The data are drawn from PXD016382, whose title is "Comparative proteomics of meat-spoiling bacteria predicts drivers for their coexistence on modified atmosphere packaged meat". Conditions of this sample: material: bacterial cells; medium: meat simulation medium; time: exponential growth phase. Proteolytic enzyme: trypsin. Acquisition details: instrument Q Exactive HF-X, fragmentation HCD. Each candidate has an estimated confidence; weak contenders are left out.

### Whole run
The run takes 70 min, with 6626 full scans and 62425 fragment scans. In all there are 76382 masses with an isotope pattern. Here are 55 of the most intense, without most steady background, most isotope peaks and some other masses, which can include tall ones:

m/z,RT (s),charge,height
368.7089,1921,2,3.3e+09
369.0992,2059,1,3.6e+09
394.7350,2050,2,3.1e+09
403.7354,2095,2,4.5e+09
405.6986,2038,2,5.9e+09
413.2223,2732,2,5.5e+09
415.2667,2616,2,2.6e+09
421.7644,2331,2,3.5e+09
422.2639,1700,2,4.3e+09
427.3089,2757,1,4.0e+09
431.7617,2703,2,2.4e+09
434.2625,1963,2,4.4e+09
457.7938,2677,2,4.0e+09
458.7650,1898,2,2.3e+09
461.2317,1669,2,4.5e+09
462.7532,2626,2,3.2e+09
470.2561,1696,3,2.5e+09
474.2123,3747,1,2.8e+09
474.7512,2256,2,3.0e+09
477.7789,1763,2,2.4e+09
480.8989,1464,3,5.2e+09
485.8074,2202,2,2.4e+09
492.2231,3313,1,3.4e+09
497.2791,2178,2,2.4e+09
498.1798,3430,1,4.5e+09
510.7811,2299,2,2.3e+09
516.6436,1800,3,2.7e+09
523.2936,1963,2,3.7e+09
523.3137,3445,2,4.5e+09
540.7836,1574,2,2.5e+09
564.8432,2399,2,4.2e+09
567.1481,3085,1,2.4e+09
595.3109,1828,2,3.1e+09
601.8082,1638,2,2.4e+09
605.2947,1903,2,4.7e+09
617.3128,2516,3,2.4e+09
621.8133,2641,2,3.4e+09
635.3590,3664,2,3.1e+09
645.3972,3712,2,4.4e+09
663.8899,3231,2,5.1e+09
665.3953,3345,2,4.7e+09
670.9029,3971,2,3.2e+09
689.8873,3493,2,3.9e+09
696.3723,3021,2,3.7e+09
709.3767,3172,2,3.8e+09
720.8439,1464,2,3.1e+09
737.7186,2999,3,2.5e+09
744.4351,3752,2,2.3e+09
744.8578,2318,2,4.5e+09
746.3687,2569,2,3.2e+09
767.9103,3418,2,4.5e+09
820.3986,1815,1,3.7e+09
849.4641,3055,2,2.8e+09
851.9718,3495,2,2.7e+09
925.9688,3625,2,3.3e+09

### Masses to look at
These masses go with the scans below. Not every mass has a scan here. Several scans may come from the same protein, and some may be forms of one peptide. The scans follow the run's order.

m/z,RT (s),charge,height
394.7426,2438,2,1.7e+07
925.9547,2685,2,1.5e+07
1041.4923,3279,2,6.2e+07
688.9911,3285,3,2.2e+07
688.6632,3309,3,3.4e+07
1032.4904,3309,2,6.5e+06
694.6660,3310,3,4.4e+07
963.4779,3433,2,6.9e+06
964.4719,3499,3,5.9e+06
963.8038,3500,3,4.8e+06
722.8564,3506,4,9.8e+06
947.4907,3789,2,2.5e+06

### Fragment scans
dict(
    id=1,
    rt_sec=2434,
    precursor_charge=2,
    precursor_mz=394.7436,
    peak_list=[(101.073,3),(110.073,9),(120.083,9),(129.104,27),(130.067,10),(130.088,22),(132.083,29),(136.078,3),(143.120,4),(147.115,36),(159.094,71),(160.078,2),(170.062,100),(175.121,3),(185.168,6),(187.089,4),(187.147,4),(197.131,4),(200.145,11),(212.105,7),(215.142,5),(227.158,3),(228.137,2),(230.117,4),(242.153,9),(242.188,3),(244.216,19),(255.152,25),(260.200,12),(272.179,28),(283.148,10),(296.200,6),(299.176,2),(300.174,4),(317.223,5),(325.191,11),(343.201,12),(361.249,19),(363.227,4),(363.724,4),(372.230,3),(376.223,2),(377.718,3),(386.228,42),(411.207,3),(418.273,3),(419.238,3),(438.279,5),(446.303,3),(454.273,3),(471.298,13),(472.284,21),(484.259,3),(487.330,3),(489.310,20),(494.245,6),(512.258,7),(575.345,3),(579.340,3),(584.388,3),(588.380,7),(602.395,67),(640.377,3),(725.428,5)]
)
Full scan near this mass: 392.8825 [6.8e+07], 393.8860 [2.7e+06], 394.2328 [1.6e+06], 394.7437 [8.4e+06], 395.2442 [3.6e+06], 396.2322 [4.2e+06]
Best match: unidentified

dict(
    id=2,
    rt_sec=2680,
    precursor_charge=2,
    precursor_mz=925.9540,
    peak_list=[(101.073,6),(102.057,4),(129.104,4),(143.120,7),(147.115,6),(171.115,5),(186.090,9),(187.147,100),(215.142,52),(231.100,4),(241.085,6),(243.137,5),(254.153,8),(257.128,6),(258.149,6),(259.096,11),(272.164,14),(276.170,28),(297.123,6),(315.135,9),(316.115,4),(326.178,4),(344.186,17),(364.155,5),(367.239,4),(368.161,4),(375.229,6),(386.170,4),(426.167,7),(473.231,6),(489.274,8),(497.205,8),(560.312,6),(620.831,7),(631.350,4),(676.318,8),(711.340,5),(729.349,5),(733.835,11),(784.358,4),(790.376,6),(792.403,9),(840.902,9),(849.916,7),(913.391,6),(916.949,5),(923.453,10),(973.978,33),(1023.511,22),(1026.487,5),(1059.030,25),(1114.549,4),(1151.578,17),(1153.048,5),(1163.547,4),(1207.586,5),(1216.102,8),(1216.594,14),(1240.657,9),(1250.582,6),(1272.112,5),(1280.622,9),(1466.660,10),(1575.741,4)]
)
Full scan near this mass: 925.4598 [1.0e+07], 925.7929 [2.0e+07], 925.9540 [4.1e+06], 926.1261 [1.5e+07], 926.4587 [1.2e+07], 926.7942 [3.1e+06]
Best match: none found

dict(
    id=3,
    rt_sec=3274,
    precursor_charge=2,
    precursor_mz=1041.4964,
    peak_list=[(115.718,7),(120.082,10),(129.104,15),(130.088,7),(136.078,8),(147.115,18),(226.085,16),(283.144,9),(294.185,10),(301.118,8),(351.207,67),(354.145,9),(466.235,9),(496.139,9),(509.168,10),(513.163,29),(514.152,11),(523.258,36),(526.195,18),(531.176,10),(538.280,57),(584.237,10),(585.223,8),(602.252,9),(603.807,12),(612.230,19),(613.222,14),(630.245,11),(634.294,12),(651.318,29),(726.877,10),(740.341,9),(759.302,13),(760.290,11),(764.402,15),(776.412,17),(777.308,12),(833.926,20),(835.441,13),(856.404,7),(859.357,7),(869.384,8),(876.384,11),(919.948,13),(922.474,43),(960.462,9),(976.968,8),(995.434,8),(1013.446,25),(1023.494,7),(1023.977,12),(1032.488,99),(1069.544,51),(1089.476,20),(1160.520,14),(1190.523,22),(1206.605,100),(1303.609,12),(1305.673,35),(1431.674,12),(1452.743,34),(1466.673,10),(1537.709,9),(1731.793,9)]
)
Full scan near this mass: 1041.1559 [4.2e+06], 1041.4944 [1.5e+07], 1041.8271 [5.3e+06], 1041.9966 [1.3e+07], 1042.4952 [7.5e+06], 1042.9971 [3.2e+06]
Best match: ENGDDVFVHFSAIQGDGFK
ID confidence: 0.99
Source protein: Cold-shock protein (RAK27_16310, A0AAW9K9G6)
Annotation:
  1206.605 y(11)
  1032.488 parent-H2O 2+
  351.207 y(3)
  1069.544 y(10)
  922.474 y(9)
  523.258 y(5)
  1305.673 y(12)
  1452.743 y(13)
  513.163 b(5)-H2O
  651.318 y(6)
  1013.446 b(9)
  833.926 y(15) 2+
  612.230 b(6)-H2O
  147.115 y(1)
  776.412 y(14) 2+
  226.085 b(2)-H2O
  129.104 y(1)-H2O
  764.402 y(7)
  613.222 b(6)-NH3
  1160.520 b(10)
  835.441 y(8)
  919.948 y(17) 2+
  759.302 b(7)-H2O
  634.294 y(6)-NH3
  777.308 b(7)
  1431.674 b(13)
  603.807 y(11) 2+
  876.384 b(8)
  514.152 b(5)-NH3
  630.245 b(6)
  760.290 b(7)-NH3
  120.082 imm. F
  531.176 b(5)
  294.185 y(2)
  726.877 y(13) 2+
  602.252 a(6)
  466.235 y(4)
  1731.793 b(16)
  976.968 y(18) 2+
  301.118 b(3)
  995.434 b(9)-H2O
  130.088 y(1)-NH3
  859.357 b(8)-NH3

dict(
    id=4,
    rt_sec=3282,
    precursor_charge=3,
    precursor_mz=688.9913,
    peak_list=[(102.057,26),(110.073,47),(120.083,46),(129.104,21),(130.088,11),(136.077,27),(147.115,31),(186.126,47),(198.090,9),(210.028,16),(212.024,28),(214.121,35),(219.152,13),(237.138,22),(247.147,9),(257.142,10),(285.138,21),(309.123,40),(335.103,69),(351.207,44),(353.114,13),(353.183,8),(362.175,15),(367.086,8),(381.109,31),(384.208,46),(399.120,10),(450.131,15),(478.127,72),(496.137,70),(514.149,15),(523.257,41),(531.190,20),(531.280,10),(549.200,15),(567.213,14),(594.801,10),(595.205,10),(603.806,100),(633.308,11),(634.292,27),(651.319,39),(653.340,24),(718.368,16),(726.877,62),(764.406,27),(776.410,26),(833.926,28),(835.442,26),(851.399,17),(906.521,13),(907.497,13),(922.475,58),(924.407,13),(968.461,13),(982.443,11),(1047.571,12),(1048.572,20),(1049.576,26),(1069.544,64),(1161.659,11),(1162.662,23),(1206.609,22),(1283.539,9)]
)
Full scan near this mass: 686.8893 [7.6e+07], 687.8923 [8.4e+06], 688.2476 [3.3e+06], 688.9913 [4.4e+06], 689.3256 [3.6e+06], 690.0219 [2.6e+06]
Relative to scan 3, this peptide measures about 17.03 Da lighter. The peaks in common include scan 3's y(8), y(9), y(10), y(11), y(11) 2+, y(13) 2+, y(14) 2+ and y(15) 2+. Moved by the same mass, divided by the ion's charge: scan 3's b(5) to 514.149, y(18) 2+ to 968.461.
Best match: EN(-nh3)GDDVFVHFSAIQGDGFK
ID confidence: 0.70
Competing matches: other (prob. 0.30)
Source protein: Cold-shock protein (RAK27_16310, A0AAW9K9G6), if the peptide is right
Annotation:
  603.806 y(11) 2+
  496.137 b(5)-H2O
  1069.544 y(10)
  726.877 y(13) 2+
  922.475 y(9)
  110.073 imm. H
  384.208 int FVH
  120.083 imm. F
  351.207 y(3)
  523.257 y(5)
  651.319 y(6)
  147.115 y(1)
  381.109 b(4)-H2O
  833.926 y(15) 2+
  764.406 y(7)
  634.292 y(6)-NH3
  102.057 a(1)
  835.442 y(8)
  776.410 y(14) 2+
  653.340 y(12) 2+
  237.138 int VH
  1206.609 y(11)
  285.138 int HF
  129.104 y(1)-H2O
  718.368 y(13)-NH3 2+
  514.149 b(5)
  362.175 int DVF
  968.461 y(18) 2+
  219.152 int VF-CO
  633.308 y(6)-H2O
  130.088 y(1)-NH3
  594.801 y(11)-H2O 2+
  399.120 b(4)
  531.280 int FVHF
  595.205 b(6)-H2O
  257.142 int HF-CO
  247.147 int VF
  1283.539 b(12)-H2O

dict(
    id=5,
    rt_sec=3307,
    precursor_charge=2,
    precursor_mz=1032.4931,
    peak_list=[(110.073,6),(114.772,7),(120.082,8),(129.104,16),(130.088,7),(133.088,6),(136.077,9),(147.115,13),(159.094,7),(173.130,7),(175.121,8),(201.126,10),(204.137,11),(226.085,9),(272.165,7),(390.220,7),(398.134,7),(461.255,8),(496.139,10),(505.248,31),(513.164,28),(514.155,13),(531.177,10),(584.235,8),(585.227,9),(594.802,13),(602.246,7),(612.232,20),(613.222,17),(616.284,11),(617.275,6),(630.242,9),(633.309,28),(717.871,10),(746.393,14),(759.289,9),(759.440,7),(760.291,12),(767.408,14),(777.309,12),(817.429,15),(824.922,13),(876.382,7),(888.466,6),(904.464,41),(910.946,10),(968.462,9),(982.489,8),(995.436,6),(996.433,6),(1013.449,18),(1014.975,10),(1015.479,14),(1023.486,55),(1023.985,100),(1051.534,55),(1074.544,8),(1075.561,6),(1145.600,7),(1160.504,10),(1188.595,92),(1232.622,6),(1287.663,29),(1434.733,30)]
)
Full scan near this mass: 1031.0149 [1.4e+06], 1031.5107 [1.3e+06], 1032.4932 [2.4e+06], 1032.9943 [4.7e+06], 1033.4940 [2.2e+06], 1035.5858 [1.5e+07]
Compared with scan 3, the neutral mass is about 18.01 Da lighter. Recurring here: that scan's b(5), b(6), b(7), b(8), b(9), b(10) and y(1). Moved by the same mass: scan 3's y(5) to 505.248, y(6) to 633.309, y(7) to 746.393, y(8) to 817.429, y(9) to 904.464.
Best match: ENGDDVFVHFSAIQGD(-h2o)GFK
ID confidence: 0.85
Competing matches: other (prob. 0.15)
Source protein: Cold-shock protein (RAK27_16310, A0AAW9K9G6)
Annotation:
  1023.985 parent-NH3 2+
  1188.595 y(11)
  1023.486 parent-H2O 2+
  1051.534 y(10)
  904.464 y(9)
  505.248 y(5)
  1434.733 y(13)
  1287.663 y(12)
  513.164 b(5)-H2O
  633.309 y(6)
  612.232 b(6)-H2O
  1013.449 b(9)
  613.222 b(6)-NH3
  129.104 y(1)-H2O
  817.429 y(8)
  767.408 y(14) 2+
  746.393 y(7)
  514.155 b(5)-NH3
  594.802 y(11) 2+
  147.115 y(1)
  824.922 y(15) 2+
  777.309 b(7)
  760.291 b(7)-NH3
  616.284 y(6)-NH3
  531.177 b(5)
  910.946 y(17) 2+
  1160.504 b(10)
  717.871 y(13) 2+
  226.085 b(2)-H2O
  630.242 b(6)
  120.082 imm. F
  602.246 a(6)
  398.134 b(4)-H2O
  876.382 b(8)
  130.088 y(1)-NH3
  272.165 int SAI
  110.073 imm. H
  996.433 b(9)-H2O 13C
  995.436 b(9)-H2O

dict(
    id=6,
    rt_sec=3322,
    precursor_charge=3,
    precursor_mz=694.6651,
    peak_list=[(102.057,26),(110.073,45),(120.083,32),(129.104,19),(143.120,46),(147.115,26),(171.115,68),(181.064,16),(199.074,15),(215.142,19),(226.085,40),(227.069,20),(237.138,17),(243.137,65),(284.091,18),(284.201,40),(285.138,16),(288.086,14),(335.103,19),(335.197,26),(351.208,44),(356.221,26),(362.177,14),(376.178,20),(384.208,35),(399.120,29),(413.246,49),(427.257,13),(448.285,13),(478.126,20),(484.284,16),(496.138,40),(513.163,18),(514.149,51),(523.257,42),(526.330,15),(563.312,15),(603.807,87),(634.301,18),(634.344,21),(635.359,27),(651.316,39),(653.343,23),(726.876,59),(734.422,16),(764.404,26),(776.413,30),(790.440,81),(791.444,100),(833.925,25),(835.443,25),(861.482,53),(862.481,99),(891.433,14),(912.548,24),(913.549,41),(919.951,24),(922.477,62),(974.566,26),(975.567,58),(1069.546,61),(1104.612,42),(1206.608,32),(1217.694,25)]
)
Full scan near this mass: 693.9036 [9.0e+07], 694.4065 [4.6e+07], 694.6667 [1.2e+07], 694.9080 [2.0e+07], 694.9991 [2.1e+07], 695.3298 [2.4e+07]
Same neutral mass as scan 3, in a different charge state. Recurring here: that scan's y(9), y(10), y(11), y(11) 2+, y(13) 2+, y(14) 2+, y(15) 2+ and y(17) 2+.
Best match: ENGDDVFVHFSAIQGDGFK
ID confidence: 0.99
Source protein: Cold-shock protein (RAK27_16310, A0AAW9K9G6)
Annotation:
  603.807 y(11) 2+
  922.477 y(9)
  1069.546 y(10)
  726.876 y(13) 2+
  514.149 b(5)-NH3
  110.073 imm. H
  351.208 y(3)
  523.257 y(5)
  226.085 b(2)-H2O
  651.316 y(6)
  384.208 int FVH
  1206.608 y(11)
  120.083 imm. F
  776.413 y(14) 2+
  399.120 b(4)-NH3
  764.404 y(7)
  102.057 a(1)
  147.115 y(1)
  833.925 y(15) 2+
  835.443 y(8)
  919.951 y(17) 2+
  653.343 y(12) 2+
  227.069 b(2)-NH3
  129.104 y(1)-H2O
  284.091 b(3)-NH3
  513.163 b(5)-H2O
  237.138 int VH
  285.138 int HF
  288.086 int GDD
  891.433 y(16) 2+
  362.177 int DVF
Likely interfering peptide: AVLELAGVADITSK, charge 2, m/z 693.91; its peaks: b(2) 171.115, b(3) 284.201, y(3) 335.197, b(4) 413.246, y(4) 448.285, b(5) 526.330, y(5) 563.312, y(8) 790.440, y(9) 861.482, y(10) 974.566

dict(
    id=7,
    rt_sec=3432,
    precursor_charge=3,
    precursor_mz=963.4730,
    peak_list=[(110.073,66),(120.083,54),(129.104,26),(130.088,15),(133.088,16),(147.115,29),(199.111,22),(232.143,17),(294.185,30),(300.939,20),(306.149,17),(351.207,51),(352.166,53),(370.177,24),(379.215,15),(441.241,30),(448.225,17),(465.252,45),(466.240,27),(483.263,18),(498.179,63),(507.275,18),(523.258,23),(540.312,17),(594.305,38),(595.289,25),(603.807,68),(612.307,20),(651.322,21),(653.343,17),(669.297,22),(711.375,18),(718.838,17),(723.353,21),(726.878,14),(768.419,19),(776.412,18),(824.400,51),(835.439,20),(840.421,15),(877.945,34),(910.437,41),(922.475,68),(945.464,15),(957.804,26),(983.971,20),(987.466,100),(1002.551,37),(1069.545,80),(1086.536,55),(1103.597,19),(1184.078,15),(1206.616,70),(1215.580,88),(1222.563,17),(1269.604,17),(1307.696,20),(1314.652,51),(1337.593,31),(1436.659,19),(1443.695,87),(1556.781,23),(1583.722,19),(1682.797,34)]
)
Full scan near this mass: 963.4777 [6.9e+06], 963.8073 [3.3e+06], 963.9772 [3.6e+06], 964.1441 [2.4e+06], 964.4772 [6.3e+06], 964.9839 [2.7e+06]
Relative to scan 3, this peptide measures about 806.42 Da heavier. Recurring here: that scan's y(5), y(8), y(9), y(10), y(11), y(11) 2+, y(13) 2+ and y(14) 2+. Moved by the same mass: that scan's b(5) to 1337.593 (b(12) here), b(6) to 1436.659 (b(13) here), b(7) to 1583.722 (b(14) here), b(8) to 1682.797 (b(15) here).
Best match: GFGFIERENGDDVFVHFSAIQGDGFK
ID confidence: 0.99
Source protein: Cold-shock protein (RAK27_16310, A0AAW9K9G6)
Annotation:
  1069.545 y(10)
  1206.616 y(11)
  922.475 y(9)
  603.807 y(11) 2+
  110.073 imm. H
  120.083 imm. F
  351.207 y(3)
  465.252 int FGFI
  910.437 b(16) 2+
  1682.797 b(15)
  1337.593 b(12)
  294.185 y(2)
  147.115 y(1)
  466.240 y(4)
  129.104 y(1)-H2O
  957.804 parent-NH3 3+
  595.289 y(11)-NH3 2+
  523.258 y(5)
  669.297 b(12) 2+
  651.322 b(6)
  835.439 y(8)
  983.971 b(17) 2+
  1436.659 b(13)
  1583.722 b(14)
  776.412 y(14) 2+
  718.838 b(13) 2+
  448.225 y(4)-H2O
  1222.563 b(11)
  306.149 int FSA
  653.343 y(12) 2+
  1269.604 b(23) 2+
  130.088 y(1)-NH3
  1184.078 y(21) 2+
  726.878 y(13) 2+
Likely interfering peptide: GNPTIEVEVYTESGAFGR, charge 2, m/z 963.48; its peaks: y(2) 232.143, b(4) 370.177, y(3) 379.215, b(5) 483.263, y(5) 507.275, y(6) 594.305, b(6) 612.307, b(7) 711.375, y(7) 723.353, y(8) 824.400, b(8) 840.421, y(9) 987.466, y(10) 1086.536, y(11) 1215.580, y(12) 1314.652, y(13) 1443.695, y(14) 1556.781

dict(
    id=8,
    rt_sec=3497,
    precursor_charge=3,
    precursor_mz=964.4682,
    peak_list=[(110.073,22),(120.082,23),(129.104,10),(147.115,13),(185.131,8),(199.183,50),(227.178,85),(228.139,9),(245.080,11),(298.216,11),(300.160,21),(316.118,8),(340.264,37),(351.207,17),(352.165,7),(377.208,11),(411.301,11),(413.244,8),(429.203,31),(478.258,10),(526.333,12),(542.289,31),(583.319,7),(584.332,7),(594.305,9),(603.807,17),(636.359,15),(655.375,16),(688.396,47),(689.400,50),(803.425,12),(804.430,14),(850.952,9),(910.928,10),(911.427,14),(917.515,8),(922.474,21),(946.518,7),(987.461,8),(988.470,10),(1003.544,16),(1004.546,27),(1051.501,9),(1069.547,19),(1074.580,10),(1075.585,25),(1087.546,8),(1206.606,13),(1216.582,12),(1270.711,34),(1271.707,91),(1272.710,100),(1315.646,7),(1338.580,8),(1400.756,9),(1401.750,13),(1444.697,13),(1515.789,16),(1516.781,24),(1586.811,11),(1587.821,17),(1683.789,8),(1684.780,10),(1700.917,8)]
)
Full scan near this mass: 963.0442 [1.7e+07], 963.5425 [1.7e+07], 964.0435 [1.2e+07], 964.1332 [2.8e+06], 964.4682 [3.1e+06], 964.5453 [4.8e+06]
Best match: GFGFIEREN(deam)GDDVFVHFSAIQGDGFK isolated at M+2
ID confidence: 0.80
Competing matches: other (prob. 0.20)
Source protein: Cold-shock protein (RAK27_16310, A0AAW9K9G6), if the peptide is right
Annotation:
  120.082 imm. F
  110.073 imm. H
  922.474 y(9)
  1069.547 y(10)
  603.807 y(11) 2+
  351.207 y(3)
  911.427 b(16) 2+ 13C
  147.115 y(1)
  1206.606 y(11)
  129.104 y(1)-H2O
  910.928 b(16) 2+
  1684.780 b(15) 13C
  1051.501 b(9)
  1683.789 b(15)
  1338.580 b(12)

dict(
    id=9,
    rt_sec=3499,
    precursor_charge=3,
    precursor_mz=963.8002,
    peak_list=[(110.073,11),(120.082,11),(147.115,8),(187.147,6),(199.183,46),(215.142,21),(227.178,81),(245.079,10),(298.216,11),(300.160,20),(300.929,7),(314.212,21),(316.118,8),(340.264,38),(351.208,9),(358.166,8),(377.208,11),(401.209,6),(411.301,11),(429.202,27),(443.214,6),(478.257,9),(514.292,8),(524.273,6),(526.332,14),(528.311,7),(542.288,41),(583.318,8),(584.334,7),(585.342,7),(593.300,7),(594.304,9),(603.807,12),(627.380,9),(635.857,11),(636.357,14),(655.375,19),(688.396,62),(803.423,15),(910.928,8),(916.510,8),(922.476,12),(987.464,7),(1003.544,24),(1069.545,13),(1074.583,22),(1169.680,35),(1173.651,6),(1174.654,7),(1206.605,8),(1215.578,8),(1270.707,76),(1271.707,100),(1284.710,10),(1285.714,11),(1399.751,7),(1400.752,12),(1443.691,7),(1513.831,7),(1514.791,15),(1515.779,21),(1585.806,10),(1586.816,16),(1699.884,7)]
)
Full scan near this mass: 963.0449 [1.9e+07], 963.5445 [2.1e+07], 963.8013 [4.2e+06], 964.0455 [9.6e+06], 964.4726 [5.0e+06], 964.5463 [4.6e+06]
Best match: GFGFIEREN(deam)GDDVFVHFSAIQGDGFK
ID confidence: 0.40
Competing matches: other (prob. 0.60)
Source protein: Cold-shock protein (RAK27_16310, A0AAW9K9G6), if the peptide is right
Annotation:
  1069.545 y(10)
  603.807 y(11) 2+
  922.476 y(9)
  120.082 imm. F
  110.073 imm. H
  351.208 y(3)
  1206.605 y(11)
  147.115 y(1)
  910.928 b(16) 2+

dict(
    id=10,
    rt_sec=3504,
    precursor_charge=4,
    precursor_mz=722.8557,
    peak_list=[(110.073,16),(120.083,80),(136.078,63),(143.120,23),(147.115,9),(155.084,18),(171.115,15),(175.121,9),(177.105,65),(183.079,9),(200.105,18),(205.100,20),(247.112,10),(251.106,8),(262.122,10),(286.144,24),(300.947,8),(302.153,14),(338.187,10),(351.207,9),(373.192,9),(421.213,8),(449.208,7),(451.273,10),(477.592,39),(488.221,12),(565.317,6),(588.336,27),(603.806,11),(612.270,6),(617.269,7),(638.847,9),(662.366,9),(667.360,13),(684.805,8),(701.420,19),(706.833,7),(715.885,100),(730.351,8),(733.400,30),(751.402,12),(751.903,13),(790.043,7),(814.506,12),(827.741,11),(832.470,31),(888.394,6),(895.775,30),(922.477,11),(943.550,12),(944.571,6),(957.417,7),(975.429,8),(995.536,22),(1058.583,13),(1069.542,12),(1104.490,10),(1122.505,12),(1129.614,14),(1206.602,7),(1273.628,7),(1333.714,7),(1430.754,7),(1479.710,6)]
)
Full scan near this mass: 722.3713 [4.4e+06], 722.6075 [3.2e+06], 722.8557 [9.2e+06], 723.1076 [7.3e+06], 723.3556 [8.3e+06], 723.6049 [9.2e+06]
Same neutral mass as scan 7, at another charge. The peaks in common include that scan's y(1), y(3), y(9), y(10), y(11) and y(11) 2+.
Best match: GFGFIERENGDDVFVHFSAIQGDGFK
ID confidence: 0.90
Source protein: Cold-shock protein (RAK27_16310, A0AAW9K9G6)
Annotation:
  120.083 imm. F
  177.105 a(2)
  205.100 b(2)
  110.073 imm. H
  1069.542 y(10)
  603.806 y(11) 2+
  922.477 y(9)
  262.122 b(3)
  147.115 y(1)
  351.207 y(3)
  1206.602 y(11)
  449.208 y(4)-NH3
Likely interfering peptide: AQSFSHETSFYTAPGFADEIIHLYR, charge 4, m/z 722.60; its peaks: y(1) 175.121, b(2) 200.105, y(2) 338.187, y(3) 451.273, y(4) 588.336, y(5) 701.420, y(6) 814.506, b(8) 888.394, y(7) 943.550, b(9) 975.429, y(8) 1058.583, b(10) 1122.505, y(9) 1129.614, y(11) 1333.714, y(12) 1430.754

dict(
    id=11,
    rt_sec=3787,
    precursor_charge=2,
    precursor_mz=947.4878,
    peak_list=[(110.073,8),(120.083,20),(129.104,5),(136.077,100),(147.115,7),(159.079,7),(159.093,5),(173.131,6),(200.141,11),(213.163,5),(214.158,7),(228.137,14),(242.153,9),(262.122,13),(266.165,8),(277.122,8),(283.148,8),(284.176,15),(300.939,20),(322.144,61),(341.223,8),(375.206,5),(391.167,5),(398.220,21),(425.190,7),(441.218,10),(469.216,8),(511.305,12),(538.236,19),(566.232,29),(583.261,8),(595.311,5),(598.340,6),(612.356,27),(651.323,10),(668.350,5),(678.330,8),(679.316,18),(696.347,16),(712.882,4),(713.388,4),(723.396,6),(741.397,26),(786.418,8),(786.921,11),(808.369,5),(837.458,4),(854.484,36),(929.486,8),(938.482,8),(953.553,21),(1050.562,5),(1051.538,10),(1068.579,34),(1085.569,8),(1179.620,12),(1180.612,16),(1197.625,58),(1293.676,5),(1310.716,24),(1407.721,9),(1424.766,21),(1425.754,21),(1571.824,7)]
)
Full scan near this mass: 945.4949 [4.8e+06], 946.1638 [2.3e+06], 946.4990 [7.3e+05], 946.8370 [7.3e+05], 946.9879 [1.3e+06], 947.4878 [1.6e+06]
Best match: none found

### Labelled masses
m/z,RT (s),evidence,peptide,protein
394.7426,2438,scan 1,not assigned,-
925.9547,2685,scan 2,not assigned,-
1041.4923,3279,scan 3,ENGDDVFVHFSAIQGDGFK,Cold-shock protein (A0AAW9K9G6)
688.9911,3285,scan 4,EN(-nh3)GDDVFVHFSAIQGDGFK (uncertain),"Cold-shock protein (A0AAW9K9G6), if the peptide is right"
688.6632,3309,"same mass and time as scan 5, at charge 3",ENGDDVFVHFSAIQGD(-h2o)GFK,Cold-shock protein (A0AAW9K9G6)
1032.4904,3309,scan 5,ENGDDVFVHFSAIQGD(-h2o)GFK,Cold-shock protein (A0AAW9K9G6)
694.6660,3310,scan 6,ENGDDVFVHFSAIQGDGFK,Cold-shock protein (A0AAW9K9G6)
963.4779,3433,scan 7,GFGFIERENGDDVFVHFSAIQGDGFK,Cold-shock protein (A0AAW9K9G6)
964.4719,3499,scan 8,GFGFIEREN(deam)GDDVFVHFSAIQGDGFK isolated at M+2 (uncertain),"Cold-shock protein (A0AAW9K9G6), if the peptide is right"
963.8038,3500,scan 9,GFGFIEREN(deam)GDDVFVHFSAIQGDGFK (only a guess),"Cold-shock protein (A0AAW9K9G6), if the peptide is right"
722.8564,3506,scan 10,GFGFIERENGDDVFVHFSAIQGDGFK,Cold-shock protein (A0AAW9K9G6)
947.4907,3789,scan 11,not assigned,-

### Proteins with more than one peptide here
- Scans 3, 5, 6, 7 and 10: 2 peptides of Cold-shock protein (RAK27_16310, A0AAW9K9G6). These scans cover residues 14-39 of its 66 residues. Scans 4, 8 and 9 may belong here too.